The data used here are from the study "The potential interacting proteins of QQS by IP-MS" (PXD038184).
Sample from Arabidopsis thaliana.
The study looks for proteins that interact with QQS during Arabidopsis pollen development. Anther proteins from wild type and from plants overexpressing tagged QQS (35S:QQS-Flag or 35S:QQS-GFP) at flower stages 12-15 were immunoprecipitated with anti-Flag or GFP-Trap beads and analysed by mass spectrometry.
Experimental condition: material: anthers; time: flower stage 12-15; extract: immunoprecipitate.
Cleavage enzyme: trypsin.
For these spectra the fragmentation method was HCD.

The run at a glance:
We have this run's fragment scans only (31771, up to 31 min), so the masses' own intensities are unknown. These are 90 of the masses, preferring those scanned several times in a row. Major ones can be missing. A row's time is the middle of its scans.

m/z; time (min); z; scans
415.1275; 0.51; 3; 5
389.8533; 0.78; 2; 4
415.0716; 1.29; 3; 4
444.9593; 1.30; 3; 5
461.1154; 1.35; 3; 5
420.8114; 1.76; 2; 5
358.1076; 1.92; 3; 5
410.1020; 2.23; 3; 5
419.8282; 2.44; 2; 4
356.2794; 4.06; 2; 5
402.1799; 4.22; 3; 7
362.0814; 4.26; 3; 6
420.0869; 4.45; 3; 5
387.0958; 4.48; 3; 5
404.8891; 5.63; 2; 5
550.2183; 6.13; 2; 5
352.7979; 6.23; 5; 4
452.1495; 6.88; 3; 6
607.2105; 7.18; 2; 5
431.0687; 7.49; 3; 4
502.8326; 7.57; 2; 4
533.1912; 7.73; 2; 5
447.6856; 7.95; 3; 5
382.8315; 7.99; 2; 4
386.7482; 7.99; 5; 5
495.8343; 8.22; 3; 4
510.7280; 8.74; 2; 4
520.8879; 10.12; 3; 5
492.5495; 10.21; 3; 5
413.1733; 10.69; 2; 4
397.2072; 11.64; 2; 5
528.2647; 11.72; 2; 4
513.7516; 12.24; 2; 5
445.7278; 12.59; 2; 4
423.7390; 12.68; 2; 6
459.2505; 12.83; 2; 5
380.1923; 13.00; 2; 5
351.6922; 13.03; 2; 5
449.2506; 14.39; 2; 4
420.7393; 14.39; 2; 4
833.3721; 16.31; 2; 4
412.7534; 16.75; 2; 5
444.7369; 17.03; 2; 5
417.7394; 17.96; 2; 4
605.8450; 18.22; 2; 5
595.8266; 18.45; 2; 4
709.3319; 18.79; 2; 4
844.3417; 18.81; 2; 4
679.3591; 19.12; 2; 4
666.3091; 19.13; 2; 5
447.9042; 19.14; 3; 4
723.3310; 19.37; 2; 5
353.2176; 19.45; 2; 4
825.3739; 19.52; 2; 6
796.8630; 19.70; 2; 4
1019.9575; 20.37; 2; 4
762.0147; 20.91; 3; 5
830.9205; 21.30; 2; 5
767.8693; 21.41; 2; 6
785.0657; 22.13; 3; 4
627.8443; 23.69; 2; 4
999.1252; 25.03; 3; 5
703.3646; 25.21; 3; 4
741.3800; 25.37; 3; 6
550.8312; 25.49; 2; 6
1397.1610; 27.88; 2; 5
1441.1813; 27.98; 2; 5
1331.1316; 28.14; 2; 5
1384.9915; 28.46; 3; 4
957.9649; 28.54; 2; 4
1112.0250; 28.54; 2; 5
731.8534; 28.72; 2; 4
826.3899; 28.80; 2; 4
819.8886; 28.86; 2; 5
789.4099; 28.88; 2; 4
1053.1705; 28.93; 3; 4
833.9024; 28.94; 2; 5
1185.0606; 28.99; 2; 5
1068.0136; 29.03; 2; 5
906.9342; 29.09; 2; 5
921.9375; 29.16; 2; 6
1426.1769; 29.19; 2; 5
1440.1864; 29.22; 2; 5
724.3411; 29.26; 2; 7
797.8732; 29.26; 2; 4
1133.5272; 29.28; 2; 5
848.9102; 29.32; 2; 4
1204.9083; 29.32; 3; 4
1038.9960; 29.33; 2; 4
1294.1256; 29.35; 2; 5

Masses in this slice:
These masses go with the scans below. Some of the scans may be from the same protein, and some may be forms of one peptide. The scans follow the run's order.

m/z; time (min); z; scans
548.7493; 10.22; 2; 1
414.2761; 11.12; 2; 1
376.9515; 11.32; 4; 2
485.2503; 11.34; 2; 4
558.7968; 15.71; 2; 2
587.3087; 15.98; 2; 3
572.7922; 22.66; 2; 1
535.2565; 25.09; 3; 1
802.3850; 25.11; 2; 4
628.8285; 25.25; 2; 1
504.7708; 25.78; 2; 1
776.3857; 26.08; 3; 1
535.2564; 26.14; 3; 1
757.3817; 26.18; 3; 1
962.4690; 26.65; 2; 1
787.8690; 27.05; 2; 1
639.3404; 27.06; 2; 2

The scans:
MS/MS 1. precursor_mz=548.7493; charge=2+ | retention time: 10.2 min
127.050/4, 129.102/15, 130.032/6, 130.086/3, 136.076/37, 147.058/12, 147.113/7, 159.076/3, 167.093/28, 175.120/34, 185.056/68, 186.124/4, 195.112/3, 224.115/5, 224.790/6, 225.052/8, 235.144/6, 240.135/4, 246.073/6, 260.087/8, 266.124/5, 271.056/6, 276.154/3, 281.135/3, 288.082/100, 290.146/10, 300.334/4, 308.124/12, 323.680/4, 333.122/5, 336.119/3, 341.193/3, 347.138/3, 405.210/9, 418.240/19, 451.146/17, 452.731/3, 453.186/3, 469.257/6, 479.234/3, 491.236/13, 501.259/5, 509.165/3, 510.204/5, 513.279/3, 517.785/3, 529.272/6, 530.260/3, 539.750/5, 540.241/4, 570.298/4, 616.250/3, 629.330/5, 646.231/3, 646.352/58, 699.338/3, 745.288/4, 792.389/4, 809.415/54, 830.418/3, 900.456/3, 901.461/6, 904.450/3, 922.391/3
Peaks accounted for: 175.120 [y1], 290.146 [y2], 418.240 [y3], 646.352 [y5], 323.680 [y5^2], 809.415 [y6], 405.210 [y6^2], 491.236 [y7^2], 288.082 [b2], 451.146 [b3], 529.272 [y4-H2O], 530.260 [y4-NH3], 629.330 [y5-NH3], 792.389 [y6-NH3], 260.087 [a2], 539.750 [p-H2O^2], 540.241 [p-NH3^2], 308.124 [D(+57.02)Y-CO internal], 336.119 [D(+57.02)Y internal], 136.076 [imm(Y)]
Potential peptides:
* DD(+57.02)YVEKDR 60%
Source protein: Ribulose bisphosphate carboxylase large chain (rbcL, O03042), if the peptide is right

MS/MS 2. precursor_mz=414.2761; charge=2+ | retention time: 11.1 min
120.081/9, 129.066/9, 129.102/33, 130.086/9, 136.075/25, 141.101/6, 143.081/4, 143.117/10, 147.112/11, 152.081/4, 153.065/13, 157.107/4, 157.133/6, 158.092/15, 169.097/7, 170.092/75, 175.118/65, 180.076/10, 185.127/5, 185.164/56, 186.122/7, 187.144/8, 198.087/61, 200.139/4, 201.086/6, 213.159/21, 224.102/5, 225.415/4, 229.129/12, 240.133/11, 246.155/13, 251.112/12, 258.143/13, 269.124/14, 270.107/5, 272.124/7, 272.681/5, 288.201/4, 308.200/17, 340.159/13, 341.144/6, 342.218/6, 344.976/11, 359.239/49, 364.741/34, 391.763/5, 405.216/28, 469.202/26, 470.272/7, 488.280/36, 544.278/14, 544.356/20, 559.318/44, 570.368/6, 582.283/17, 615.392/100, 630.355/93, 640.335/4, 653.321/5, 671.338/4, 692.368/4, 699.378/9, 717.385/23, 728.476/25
Peaks accounted for: 175.118 [y1], 288.201 [y2], 359.239 [y3], 544.356 [y4], 272.681 [y4^2], 615.392 [y5], 308.200 [y5^2], 728.476 [y6], 364.741 [y6^2], 213.159 [b2], 157.107 [y1-H2O], 158.092 [y1-NH3], 185.164 [a2]
Potential peptides:
* VLAK(+57.02)ALR 90%
Source protein: Ribulose bisphosphate carboxylase large chain (rbcL, O03042)

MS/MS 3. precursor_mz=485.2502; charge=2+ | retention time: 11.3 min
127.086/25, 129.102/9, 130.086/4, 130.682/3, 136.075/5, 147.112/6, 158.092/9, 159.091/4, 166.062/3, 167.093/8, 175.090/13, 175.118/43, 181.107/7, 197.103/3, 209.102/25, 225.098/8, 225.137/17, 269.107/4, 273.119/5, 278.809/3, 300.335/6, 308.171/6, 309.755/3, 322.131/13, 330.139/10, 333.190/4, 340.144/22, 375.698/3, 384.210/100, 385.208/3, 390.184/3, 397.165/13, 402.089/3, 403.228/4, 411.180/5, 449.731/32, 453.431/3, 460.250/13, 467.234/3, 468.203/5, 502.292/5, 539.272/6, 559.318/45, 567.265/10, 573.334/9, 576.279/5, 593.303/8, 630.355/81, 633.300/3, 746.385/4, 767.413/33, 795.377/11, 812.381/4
Peaks accounted for: 175.118 [y1], 460.250 [y3], 559.318 [y4], 630.355 [y5], 767.413 [y6], 384.210 [y6^2], 449.731 [y7^2], 340.144 [b3], 411.180 [b4], 795.377 [b7], 158.092 [y1-NH3], 330.139 [y2-NH3], 375.698 [y6-NH3^2], 322.131 [b3-H2O], 175.090 [a2], 181.107 [HA-CO internal], 209.102 [HA internal], 269.107 [MH internal], 308.171 [HAV internal], 385.208 [VID(+57.02) internal]
Potential peptides:
* AMHAVID(+57.02)R 55%
Source protein: Ribulose bisphosphate carboxylase large chain (rbcL, O03042), if the peptide is right

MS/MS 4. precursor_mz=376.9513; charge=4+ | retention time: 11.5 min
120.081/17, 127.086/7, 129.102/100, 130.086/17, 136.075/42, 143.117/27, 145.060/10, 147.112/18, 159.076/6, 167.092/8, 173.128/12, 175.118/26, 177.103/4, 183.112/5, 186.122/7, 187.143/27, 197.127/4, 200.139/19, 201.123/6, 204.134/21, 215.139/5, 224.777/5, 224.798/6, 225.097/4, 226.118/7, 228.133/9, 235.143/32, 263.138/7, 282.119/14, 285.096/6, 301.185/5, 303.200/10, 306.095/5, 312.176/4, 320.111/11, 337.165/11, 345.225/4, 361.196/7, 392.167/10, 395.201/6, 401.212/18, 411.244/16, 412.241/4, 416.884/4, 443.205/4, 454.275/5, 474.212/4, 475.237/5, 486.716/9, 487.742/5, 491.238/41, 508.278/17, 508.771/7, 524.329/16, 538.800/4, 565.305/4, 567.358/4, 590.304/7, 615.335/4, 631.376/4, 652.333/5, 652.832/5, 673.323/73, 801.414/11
Peaks accounted for: 147.112 [y1], 204.134 [y2], 303.200 [y3], 631.376 [y7], 652.832 [y13^2], 201.123 [b2], 129.102 [y1-H2O], 130.086 [y1-NH3], 186.122 [y2-H2O], 183.112 [b2-H2O], 173.128 [a2]
Potential peptides:
* LSGGDHIH(+57.02)AGTVVGK 15%
* LSGGDH(+57.02)IHAGTVVGK 15%
* LSGGD(+57.02)HIHAGTVVGK 5%
Positional isomers that this scan does not fully resolve.
Source protein: Ribulose bisphosphate carboxylase large chain (rbcL, O03042), if the peptide is right

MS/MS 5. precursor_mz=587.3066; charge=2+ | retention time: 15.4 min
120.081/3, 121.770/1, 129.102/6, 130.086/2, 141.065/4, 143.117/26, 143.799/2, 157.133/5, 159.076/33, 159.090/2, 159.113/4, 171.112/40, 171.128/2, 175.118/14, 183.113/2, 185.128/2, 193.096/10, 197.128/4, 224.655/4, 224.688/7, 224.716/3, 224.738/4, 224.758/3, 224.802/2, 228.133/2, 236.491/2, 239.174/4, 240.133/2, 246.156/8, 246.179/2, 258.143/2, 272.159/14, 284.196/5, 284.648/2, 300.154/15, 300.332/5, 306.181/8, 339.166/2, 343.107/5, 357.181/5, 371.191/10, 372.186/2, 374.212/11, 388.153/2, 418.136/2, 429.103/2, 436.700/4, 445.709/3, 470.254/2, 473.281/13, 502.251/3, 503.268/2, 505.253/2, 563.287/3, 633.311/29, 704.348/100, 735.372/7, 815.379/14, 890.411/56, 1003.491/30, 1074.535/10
Peaks accounted for: 175.118 [y1], 246.156 [y2], 374.212 [y3], 473.281 [y4], 633.311 [y5], 704.348 [y6], 890.411 [y7], 445.709 [y7^2], 1003.491 [y8], 502.251 [y8^2], 1074.535 [y9], 171.112 [b2], 284.196 [b3], 436.700 [y7-H2O^2], 143.117 [a2], 157.133 [AL-CO internal], 185.128 [AL internal], 228.133 [VQ internal], 272.159 [LE(+57.02)-CO internal], 300.154 [LE(+57.02) internal], 371.191 [ALE(+57.02) internal], 418.136 [E(+57.02)AC(+57.02) internal]
Potential peptides:
* VALE(+57.02)AC(+57.02)VQAR 90%
Source protein: Ribulose bisphosphate carboxylase large chain (rbcL, O03042)

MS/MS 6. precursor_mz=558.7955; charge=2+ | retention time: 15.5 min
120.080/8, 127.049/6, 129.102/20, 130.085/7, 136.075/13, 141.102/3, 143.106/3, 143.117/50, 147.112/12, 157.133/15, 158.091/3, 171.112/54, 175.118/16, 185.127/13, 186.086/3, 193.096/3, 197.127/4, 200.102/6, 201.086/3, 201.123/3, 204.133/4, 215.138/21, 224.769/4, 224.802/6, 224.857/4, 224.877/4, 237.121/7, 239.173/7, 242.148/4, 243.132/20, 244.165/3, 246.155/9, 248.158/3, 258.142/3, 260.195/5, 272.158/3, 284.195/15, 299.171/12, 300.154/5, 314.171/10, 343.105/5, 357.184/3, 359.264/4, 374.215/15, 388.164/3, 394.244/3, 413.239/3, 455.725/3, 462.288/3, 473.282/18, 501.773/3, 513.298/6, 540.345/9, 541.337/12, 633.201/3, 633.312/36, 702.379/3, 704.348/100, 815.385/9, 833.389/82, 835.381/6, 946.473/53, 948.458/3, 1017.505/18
Compared with scan 5, the neutral mass is about 57.02 Da lighter. Shared peaks include scan 5's b2, b3, y1, y2, y3, y4, y5 and y6. Moved by the same mass: that scan's y7 to 833.389, y8 to 946.473, y9 to 1017.505.
Peaks accounted for: 175.118 [y1], 246.155 [y2], 374.215 [y3], 473.282 [y4], 633.312 [y5], 704.348 [y6], 833.389 [y7], 946.473 [y8], 1017.505 [y9], 171.112 [b2], 284.195 [b3], 413.239 [b4], 158.091 [y1-NH3], 357.184 [y3-NH3], 815.385 [y7-H2O], 143.117 [a2], 157.133 [AL-CO internal], 185.127 [AL internal], 200.102 [QA internal], 201.086 [EA internal], 215.138 [LE-CO internal], 243.132 [LE internal], 299.171 [VQA internal], 314.171 [ALE internal], 388.164 [C(+57.02)VQ internal]
Potential peptides:
* VALEAC(+57.02)VQAR 99%
Source protein: Ribulose bisphosphate carboxylase large chain (rbcL, O03042)

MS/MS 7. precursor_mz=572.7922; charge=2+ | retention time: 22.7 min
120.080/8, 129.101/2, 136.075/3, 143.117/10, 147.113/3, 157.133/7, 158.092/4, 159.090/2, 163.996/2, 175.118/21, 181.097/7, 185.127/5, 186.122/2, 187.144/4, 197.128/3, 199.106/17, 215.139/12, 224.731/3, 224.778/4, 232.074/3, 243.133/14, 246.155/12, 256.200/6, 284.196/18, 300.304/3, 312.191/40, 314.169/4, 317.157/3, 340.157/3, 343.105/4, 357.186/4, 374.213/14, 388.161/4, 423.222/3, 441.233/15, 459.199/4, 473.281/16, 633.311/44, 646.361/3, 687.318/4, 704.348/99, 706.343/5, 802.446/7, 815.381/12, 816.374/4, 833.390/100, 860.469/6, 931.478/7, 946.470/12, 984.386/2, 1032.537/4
Relative to scan 6, this peptide measures about 27.99 Da heavier. Recurring here: that scan's y1, y2, y3, y4, y5, y6, y7 and y8. Moved by the same mass: that scan's b2 to 199.106, b3 to 312.191, b4 to 441.233.
Peaks accounted for: 175.118 [y1], 246.155 [y2], 374.213 [y3], 473.281 [y4], 633.311 [y5], 317.157 [y5^2], 704.348 [y6], 833.390 [y7], 946.470 [y8], 199.106 [b2], 312.191 [b3], 441.233 [b4], 158.092 [y1-NH3], 357.186 [y3-NH3], 687.318 [y6-NH3], 815.381 [y7-H2O], 181.097 [b2-H2O], 423.222 [b4-H2O], 284.196 [a3], 157.133 [AL-CO internal], 185.127 [AL internal], 215.139 [LE-CO internal], 232.074 [AC(+57.02) internal], 243.133 [LE internal], 314.169 [ALE internal], 388.161 [C(+57.02)VQ internal], 459.199 [AC(+57.02)VQ internal]
Potential peptides:
* (+27.99)-VALEAC(+57.02)VQAR 90%
Source protein: Ribulose bisphosphate carboxylase large chain (rbcL, O03042)

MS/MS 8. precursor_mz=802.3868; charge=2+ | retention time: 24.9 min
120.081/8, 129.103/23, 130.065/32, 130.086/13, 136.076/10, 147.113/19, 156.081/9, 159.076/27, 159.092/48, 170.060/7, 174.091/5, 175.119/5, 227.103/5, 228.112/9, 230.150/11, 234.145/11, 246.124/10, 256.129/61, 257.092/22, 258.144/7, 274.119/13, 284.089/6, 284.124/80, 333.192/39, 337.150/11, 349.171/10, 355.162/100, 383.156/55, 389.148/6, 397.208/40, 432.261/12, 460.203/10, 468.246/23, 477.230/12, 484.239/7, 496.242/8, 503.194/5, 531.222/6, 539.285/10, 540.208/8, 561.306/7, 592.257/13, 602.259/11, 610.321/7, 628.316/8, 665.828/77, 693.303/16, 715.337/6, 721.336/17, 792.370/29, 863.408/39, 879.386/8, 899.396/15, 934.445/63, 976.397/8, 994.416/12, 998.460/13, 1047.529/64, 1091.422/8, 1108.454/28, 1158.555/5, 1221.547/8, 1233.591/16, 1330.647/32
Peaks accounted for: 147.113 [y1], 333.192 [y2], 432.261 [y3], 561.306 [y4], 721.336 [y5], 792.370 [y6], 863.408 [y7], 934.445 [y8], 1047.529 [y9], 1233.591 [y10], 1330.647 [y11], 665.828 [y11^2], 274.119 [b2], 129.103 [y1-H2O], 130.086 [y1-NH3], 246.124 [a2], 389.148 [C(+57.02)EV internal], 397.208 [PE(+57.02)L internal], 468.246 [PE(+57.02)LA internal], 484.239 [SPE(+57.02)L internal], 539.285 [PE(+57.02)LAA internal], 610.321 [PE(+57.02)LAAA internal], 159.092 [imm(W)]
Potential peptides:
* WSPE(+57.02)LAAAC(+57.02)EVWK 90%
Source protein: Ribulose bisphosphate carboxylase large chain (rbcL, O03042)

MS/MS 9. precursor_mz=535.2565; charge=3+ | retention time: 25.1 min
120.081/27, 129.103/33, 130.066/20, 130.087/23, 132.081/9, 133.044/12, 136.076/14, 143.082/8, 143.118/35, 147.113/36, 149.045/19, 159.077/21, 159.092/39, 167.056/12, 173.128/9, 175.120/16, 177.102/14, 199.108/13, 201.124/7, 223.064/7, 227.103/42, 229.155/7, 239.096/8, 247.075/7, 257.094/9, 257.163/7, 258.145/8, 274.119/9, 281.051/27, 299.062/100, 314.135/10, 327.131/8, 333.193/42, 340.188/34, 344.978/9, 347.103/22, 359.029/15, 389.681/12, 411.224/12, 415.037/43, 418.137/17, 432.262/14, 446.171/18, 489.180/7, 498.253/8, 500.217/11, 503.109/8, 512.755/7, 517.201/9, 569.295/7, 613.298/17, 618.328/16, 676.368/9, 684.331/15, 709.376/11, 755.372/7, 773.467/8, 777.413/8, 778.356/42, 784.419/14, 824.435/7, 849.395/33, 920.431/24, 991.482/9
The same neutral mass as scan 8, in a different charge state and at about the same time. A modification may sit on another residue here, which would move the fragments between the two sites. Recurring here: scan 8's b2, y1, y2 and y3.
Peaks accounted for: 147.113 [y1], 333.193 [y2], 432.262 [y3], 618.328 [y4], 778.356 [y5], 389.681 [y5^2], 849.395 [y6], 920.431 [y7], 274.119 [b2], 500.217 [b4], 613.298 [b5], 684.331 [b6], 755.372 [b7], 129.103 [y1-H2O], 130.087 [y1-NH3], 314.135 [SPE internal], 340.188 [PEL internal], 411.224 [PELA internal], 418.137 [AC(+57.02)E(+57.02) internal], 446.171 [C(+57.02)E(+57.02)V internal], 489.180 [AAC(+57.02)E(+57.02) internal], 133.044 [imm(C(cam))], 159.092 [imm(W)]
Potential peptides:
* WSPELAAAC(+57.02)E(+57.02)VWK 90%
Source protein: Ribulose bisphosphate carboxylase large chain (rbcL, O03042)

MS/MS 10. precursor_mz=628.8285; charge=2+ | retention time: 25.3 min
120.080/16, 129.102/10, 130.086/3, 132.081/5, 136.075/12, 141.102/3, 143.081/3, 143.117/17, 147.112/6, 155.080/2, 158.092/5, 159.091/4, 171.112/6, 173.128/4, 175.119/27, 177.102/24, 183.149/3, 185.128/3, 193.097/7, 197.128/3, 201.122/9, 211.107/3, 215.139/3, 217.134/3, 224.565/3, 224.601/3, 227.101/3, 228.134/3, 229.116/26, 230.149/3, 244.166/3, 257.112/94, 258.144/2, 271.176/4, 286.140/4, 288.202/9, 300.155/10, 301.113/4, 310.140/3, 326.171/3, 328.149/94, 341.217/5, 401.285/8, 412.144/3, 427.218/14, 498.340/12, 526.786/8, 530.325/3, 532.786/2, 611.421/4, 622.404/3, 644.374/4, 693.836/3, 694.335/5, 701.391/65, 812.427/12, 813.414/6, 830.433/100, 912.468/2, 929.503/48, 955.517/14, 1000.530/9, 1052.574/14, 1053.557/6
Peaks accounted for: 175.119 [y1], 288.202 [y2], 401.285 [y3], 530.325 [y4], 644.374 [y5], 701.391 [y6], 830.433 [y7], 929.503 [y8], 1000.530 [y9], 257.112 [b2], 328.149 [b3], 427.218 [b4], 158.092 [y1-NH3], 271.176 [y2-NH3], 812.427 [y7-H2O], 813.414 [y7-NH3], 912.468 [y8-NH3], 310.140 [b3-H2O], 229.116 [a2], 300.155 [a3], 143.117 [AV-CO internal], 171.112 [AV internal], 185.128 [LA internal], 286.140 [VEG internal], 301.113 [EGN internal]
Potential peptides:
* (+27.99)-DLAVEGNEIIR 85%
Source protein: Ribulose bisphosphate carboxylase large chain (rbcL, O03042)

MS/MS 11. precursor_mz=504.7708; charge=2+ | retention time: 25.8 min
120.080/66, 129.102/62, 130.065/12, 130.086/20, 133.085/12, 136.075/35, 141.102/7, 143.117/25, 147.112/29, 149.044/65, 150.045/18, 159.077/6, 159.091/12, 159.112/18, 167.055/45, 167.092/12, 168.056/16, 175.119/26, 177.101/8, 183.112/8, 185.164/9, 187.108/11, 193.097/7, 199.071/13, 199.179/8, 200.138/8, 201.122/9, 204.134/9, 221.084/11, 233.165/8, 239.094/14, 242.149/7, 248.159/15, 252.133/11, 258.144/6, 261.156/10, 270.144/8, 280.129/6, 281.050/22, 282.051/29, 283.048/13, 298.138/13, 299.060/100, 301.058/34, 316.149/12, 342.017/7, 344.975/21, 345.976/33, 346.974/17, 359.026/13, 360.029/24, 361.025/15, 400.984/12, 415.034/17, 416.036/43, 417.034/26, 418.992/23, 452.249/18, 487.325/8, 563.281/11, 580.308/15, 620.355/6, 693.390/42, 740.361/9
Peaks accounted for: 147.112 [y1], 248.159 [y2], 452.249 [y4], 580.308 [y5], 693.390 [y6], 316.149 [b3], 129.102 [y1-H2O], 130.086 [y1-NH3], 563.281 [y5-NH3], 199.071 [b2-H2O], 298.138 [b3-H2O], 120.080 [imm(F)]
Potential peptides:
* (+42.01)-SSVLQGFTK 99%
Source protein: GDT1-like protein 4 (At1g25520, Q9C6M1)

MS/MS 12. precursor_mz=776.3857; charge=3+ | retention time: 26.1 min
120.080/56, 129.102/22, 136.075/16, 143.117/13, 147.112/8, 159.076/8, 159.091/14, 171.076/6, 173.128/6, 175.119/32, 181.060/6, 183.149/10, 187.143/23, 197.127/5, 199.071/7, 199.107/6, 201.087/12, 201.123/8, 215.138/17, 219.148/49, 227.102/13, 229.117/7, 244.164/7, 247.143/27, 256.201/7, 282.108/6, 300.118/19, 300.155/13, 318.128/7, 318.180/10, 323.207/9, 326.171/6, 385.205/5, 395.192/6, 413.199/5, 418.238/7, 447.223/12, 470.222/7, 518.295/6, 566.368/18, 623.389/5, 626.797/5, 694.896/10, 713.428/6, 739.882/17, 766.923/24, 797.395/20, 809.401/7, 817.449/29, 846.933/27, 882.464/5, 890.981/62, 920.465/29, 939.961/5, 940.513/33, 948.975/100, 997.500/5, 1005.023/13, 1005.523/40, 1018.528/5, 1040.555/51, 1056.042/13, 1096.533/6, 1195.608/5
Peaks accounted for: 175.119 [y1], 418.238 [y3], 626.797 [y9^2], 739.882 [y11^2], 797.395 [y12^2], 846.933 [y13^2], 920.465 [y14^2], 948.975 [y15^2], 1005.523 [y16^2], 1056.042 [y17^2], 318.128 [b3], 939.961 [y15-H2O^2], 199.071 [b2-H2O], 300.118 [b3-H2O], 413.199 [b4-H2O], 470.222 [b5-H2O], 187.143 [TL-CO internal], 197.127 [TL-H2O internal], 201.123 [DL-CO internal], 215.138 [TL internal], 219.148 [FV-CO internal], 229.117 [DL internal], 247.143 [FV internal], 318.180 [LGF internal], 120.080 [imm(F)], 136.075 [imm(Y)]
Potential peptides:
* ESTLGFVDLLRDD(+57.02)YVEKDR 35%
* ESTLGFVDLLRD(+57.02)DYVEKDR 35%
Positional isomers that this scan does not fully resolve.
Source protein: Ribulose bisphosphate carboxylase large chain (rbcL, O03042), if the peptide is right

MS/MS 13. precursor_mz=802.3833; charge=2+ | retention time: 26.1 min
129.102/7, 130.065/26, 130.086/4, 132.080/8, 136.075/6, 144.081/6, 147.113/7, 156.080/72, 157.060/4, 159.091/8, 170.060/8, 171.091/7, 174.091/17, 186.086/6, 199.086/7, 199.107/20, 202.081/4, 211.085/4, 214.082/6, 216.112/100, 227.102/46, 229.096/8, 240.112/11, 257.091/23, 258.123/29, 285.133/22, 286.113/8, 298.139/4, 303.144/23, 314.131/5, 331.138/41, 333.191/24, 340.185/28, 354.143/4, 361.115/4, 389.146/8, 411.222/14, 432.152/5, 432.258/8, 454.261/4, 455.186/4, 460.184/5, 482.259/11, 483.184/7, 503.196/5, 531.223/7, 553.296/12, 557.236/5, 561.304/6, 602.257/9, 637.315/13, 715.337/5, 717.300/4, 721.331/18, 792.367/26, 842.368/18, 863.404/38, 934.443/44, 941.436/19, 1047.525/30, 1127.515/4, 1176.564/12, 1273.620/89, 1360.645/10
The same neutral mass as scan 9, at another charge. A modification may sit on another residue here, which would move the fragments between the two sites. Shared peaks include scan 9's y1, y2 and y3.
Peaks accounted for: 147.113 [y1], 333.191 [y2], 432.258 [y3], 561.304 [y4], 721.331 [y5], 792.367 [y6], 863.404 [y7], 934.443 [y8], 1047.525 [y9], 1176.564 [y10], 1273.620 [y11], 637.315 [y11^2], 1360.645 [y12], 331.138 [b2], 557.236 [b4], 129.102 [y1-H2O], 130.086 [y1-NH3], 216.112 [a1], 303.144 [a2], 199.107 [PE-CO internal], 227.102 [PE internal], 314.131 [SPE internal], 340.185 [PEL internal], 361.115 [AC(+57.02)E internal], 389.146 [C(+57.02)EV internal], 411.222 [PELA internal], 432.152 [AAC(+57.02)E internal], 460.184 [AC(+57.02)EV internal], 482.259 [PELAA internal], 553.296 [PELAAA internal], 159.091 [imm(W)]
Potential peptides:
* (+57.02)-WSPELAAAC(+57.02)EVWK 90%
Source protein: Ribulose bisphosphate carboxylase large chain (rbcL, O03042)

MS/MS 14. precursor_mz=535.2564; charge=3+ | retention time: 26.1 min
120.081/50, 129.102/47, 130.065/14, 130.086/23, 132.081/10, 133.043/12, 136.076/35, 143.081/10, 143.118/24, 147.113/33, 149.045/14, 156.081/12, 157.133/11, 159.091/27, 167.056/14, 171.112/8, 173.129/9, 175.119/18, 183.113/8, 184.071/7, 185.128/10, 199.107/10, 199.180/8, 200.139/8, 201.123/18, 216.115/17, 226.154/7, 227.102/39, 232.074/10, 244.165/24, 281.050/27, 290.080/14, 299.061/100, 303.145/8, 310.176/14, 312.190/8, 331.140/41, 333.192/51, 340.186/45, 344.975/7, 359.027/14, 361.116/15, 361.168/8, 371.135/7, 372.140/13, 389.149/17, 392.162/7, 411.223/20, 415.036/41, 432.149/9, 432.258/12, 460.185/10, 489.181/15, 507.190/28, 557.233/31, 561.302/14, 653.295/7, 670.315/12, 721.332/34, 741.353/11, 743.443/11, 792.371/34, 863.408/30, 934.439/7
The same precursor as scan 9. A modification may sit on another residue here, which would move the fragments between the two sites. Shared peaks include that scan's y1, y2 and y3.
Peaks accounted for: 147.113 [y1], 333.192 [y2], 432.258 [y3], 561.302 [y4], 721.332 [y5], 361.168 [y5^2], 792.371 [y6], 863.408 [y7], 934.439 [y8], 331.140 [b2], 557.233 [b4], 670.315 [b5], 741.353 [b6], 129.102 [y1-H2O], 130.086 [y1-NH3], 216.115 [a1], 303.145 [a2], 340.186 [PEL internal], 361.116 [AC(+57.02)E internal], 371.135 [C(+57.02)EV-H2O internal], 389.149 [C(+57.02)EV internal], 411.223 [PELA internal], 460.185 [AC(+57.02)EV internal], 133.043 [imm(C(cam))], 159.091 [imm(W)]
Potential peptides:
* (+57.02)-WSPELAAAC(+57.02)EVWK 75%
Source protein: Ribulose bisphosphate carboxylase large chain (rbcL, O03042), if the peptide is right

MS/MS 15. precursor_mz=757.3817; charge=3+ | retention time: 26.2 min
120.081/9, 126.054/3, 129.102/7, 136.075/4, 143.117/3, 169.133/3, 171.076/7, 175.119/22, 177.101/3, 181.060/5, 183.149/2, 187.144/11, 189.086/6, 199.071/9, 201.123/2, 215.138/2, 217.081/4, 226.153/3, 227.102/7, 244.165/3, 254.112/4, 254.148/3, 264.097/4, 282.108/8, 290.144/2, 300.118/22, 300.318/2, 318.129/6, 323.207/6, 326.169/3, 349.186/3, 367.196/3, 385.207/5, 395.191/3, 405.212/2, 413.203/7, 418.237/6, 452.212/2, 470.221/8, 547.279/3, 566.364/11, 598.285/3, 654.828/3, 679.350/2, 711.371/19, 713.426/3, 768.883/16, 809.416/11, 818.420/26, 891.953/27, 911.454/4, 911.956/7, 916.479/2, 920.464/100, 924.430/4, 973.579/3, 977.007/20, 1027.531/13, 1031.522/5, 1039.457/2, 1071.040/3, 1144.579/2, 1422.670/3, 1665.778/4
Peaks accounted for: 175.119 [y1], 290.144 [y2], 418.237 [y3], 547.279 [y4], 809.416 [y6], 405.212 [y6^2], 924.430 [y7], 1039.457 [y8], 598.285 [y9^2], 654.828 [y10^2], 711.371 [y11^2], 768.883 [y12^2], 818.420 [y13^2], 891.953 [y14^2], 920.464 [y15^2], 977.007 [y16^2], 1027.531 [y17^2], 1071.040 [y18^2], 217.081 [b2], 318.129 [b3], 911.454 [y15-H2O^2], 911.956 [y15-NH3^2], 199.071 [b2-H2O], 300.118 [b3-H2O], 413.203 [b4-H2O], 470.221 [b5-H2O], 189.086 [a2], 187.144 [TL-CO internal], 215.138 [TL internal], 120.081 [imm(F)], 136.075 [imm(Y)]
Potential peptides:
* ESTLGFVDLLRDDYVEKDR 99%
Source protein: Ribulose bisphosphate carboxylase large chain (rbcL, O03042)

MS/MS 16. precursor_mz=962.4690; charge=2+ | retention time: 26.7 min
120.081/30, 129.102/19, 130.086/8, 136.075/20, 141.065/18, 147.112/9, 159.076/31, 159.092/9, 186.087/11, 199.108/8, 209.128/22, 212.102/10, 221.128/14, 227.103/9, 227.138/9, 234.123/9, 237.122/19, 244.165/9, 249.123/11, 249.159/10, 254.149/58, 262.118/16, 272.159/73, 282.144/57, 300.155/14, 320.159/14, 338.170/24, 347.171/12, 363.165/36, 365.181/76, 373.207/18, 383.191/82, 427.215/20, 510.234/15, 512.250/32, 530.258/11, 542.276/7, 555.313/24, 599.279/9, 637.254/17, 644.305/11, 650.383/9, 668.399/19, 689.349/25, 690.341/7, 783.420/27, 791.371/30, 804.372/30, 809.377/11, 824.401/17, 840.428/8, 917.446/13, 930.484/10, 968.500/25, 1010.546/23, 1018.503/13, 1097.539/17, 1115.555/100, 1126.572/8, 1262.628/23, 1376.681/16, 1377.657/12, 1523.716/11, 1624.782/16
Peaks accounted for: 689.349 [y6], 804.372 [y7], 917.446 [y8], 1018.503 [y9], 1115.555 [y10], 1262.628 [y11], 1376.681 [y12], 1523.716 [y13], 1624.782 [y14], 300.155 [b2], 809.377 [b6], 1097.539 [y10-H2O], 282.144 [b2-H2O], 383.191 [b3-H2O], 530.258 [b4-H2O], 644.305 [b5-H2O], 791.371 [b6-H2O], 159.076 [a1], 272.159 [a2], 373.207 [a3], 186.087 [GQ internal], 199.108 [PT internal], 221.128 [TF-CO internal], 234.123 [FN-CO internal], 249.123 [TF internal], 262.118 [FN internal], 363.165 [TFN internal], 427.215 [PTID internal], 510.234 [TFNF internal], 555.313 [PTIDK internal], 668.399 [PTIDKL internal], 120.081 [imm(F)]
Potential peptides:
* E(+57.02)ITFNFPTIDKLDGQE 45%
* (+57.02)-EITFNFPTIDKLDGQE 25%
Positional isomers that this scan does not fully resolve.
Source protein: Ribulose bisphosphate carboxylase large chain (rbcL, O03042), if the peptide is right

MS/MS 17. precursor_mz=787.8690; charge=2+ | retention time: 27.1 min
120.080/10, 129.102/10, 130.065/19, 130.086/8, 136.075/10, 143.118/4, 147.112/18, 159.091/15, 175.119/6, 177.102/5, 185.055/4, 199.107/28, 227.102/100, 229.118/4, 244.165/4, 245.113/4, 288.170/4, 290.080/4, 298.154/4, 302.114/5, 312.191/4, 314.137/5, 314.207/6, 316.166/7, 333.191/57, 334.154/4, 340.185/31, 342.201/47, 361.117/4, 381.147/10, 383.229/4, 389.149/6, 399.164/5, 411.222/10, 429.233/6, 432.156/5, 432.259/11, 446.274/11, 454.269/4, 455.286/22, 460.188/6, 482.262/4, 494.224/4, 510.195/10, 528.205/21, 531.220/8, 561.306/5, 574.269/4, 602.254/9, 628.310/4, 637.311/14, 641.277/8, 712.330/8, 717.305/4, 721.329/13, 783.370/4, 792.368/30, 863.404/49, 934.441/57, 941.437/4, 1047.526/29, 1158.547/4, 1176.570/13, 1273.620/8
Relative to scan 9, this peptide measures about 29.02 Da lighter. The peaks in common include that scan's y1, y2 and y3.
Peaks accounted for: 147.112 [y1], 333.191 [y2], 432.259 [y3], 561.306 [y4], 721.329 [y5], 792.368 [y6], 863.404 [y7], 934.441 [y8], 1047.526 [y9], 1176.570 [y10], 1273.620 [y11], 637.311 [y11^2], 302.114 [b2], 399.164 [b3], 528.205 [b4], 712.330 [b6], 783.370 [b7], 129.102 [y1-H2O], 130.086 [y1-NH3], 316.166 [y2-NH3], 1158.547 [y10-H2O], 628.310 [y11-H2O^2], 510.195 [b4-H2O], 199.107 [PE-CO internal], 227.102 [PE internal], 229.118 [EV internal], 290.080 [C(+57.02)E internal], 340.185 [PEL internal], 361.117 [AC(+57.02)E internal], 389.149 [C(+57.02)EV internal], 411.222 [PELA internal], 432.156 [AAC(+57.02)E internal], 482.262 [PELAA internal], 159.091 [imm(W)]
Potential peptides:
* (+27.99)-WSPELAAAC(+57.02)EVWK 90%
Source protein: Ribulose bisphosphate carboxylase large chain (rbcL, O03042)

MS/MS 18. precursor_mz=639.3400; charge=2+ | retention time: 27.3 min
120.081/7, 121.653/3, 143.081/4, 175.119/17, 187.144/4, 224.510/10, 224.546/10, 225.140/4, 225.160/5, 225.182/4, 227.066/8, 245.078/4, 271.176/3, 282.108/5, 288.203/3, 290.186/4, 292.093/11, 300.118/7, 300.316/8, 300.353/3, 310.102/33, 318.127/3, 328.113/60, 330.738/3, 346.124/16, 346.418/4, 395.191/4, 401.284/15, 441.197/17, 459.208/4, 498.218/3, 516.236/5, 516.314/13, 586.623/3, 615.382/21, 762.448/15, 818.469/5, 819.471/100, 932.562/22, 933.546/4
Peaks accounted for: 175.119 [y1], 288.203 [y2], 401.284 [y3], 516.314 [y4], 615.382 [y5], 762.448 [y6], 819.471 [y7], 932.562 [y8], 245.078 [b2], 346.124 [b3], 459.208 [b4], 271.176 [y2-NH3], 227.066 [b2-H2O], 328.113 [b3-H2O], 441.197 [b4-H2O], 498.218 [b5-H2O], 318.127 [a3], 120.081 [imm(F)]
Potential peptides:
* (+27.99)-ESTLGFVDLLR 85%
* ES(+27.99)TLGFVDLLR 5%
Positional isomers that this scan does not fully resolve.
Source protein: Ribulose bisphosphate carboxylase large chain (rbcL, O03042)

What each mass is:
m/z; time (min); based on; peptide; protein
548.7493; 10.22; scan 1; DD(+57.02)YVEKDR (uncertain); rbcL, if the peptide is right
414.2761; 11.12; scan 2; VLAK(+57.02)ALR; rbcL
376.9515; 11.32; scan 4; LSGGDHIH(+57.02)AGTVVGK (only a guess); rbcL, if the peptide is right
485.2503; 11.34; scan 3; AMHAVID(+57.02)R (uncertain); rbcL, if the peptide is right
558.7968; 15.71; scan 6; VALEAC(+57.02)VQAR; rbcL
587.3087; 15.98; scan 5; VALE(+57.02)AC(+57.02)VQAR; rbcL
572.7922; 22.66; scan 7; (+27.99)-VALEAC(+57.02)VQAR; rbcL
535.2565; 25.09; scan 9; WSPELAAAC(+57.02)E(+57.02)VWK; rbcL
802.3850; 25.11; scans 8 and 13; WSPE(+57.02)LAAAC(+57.02)EVWK; rbcL
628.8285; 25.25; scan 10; (+27.99)-DLAVEGNEIIR; rbcL
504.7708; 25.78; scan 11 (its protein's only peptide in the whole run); (+42.01)-SSVLQGFTK; At1g25520 (rests on one peptide)
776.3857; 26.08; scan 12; ESTLGFVDLLRDD(+57.02)YVEKDR (only a guess); rbcL, if the peptide is right
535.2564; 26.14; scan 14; (+57.02)-WSPELAAAC(+57.02)EVWK (uncertain); rbcL, if the peptide is right
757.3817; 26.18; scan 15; ESTLGFVDLLRDDYVEKDR; rbcL
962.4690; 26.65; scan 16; E(+57.02)ITFNFPTIDKLDGQE (only a guess); rbcL, if the peptide is right
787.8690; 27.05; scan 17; (+27.99)-WSPELAAAC(+57.02)EVWK; rbcL
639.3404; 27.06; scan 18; (+27.99)-ESTLGFVDLLR (site uncertain); rbcL

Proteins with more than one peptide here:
- Scans 2, 5, 6, 7, 8, 9, 10, 13, 15, 17 and 18: 6 peptides of Ribulose bisphosphate carboxylase large chain (rbcL, O03042). These scans cover residues 313-319, 340-358, 422-431, 436-446 and 451-463 of its 479 residues. Scans 1, 3, 4, 12, 14 and 16 may belong here too.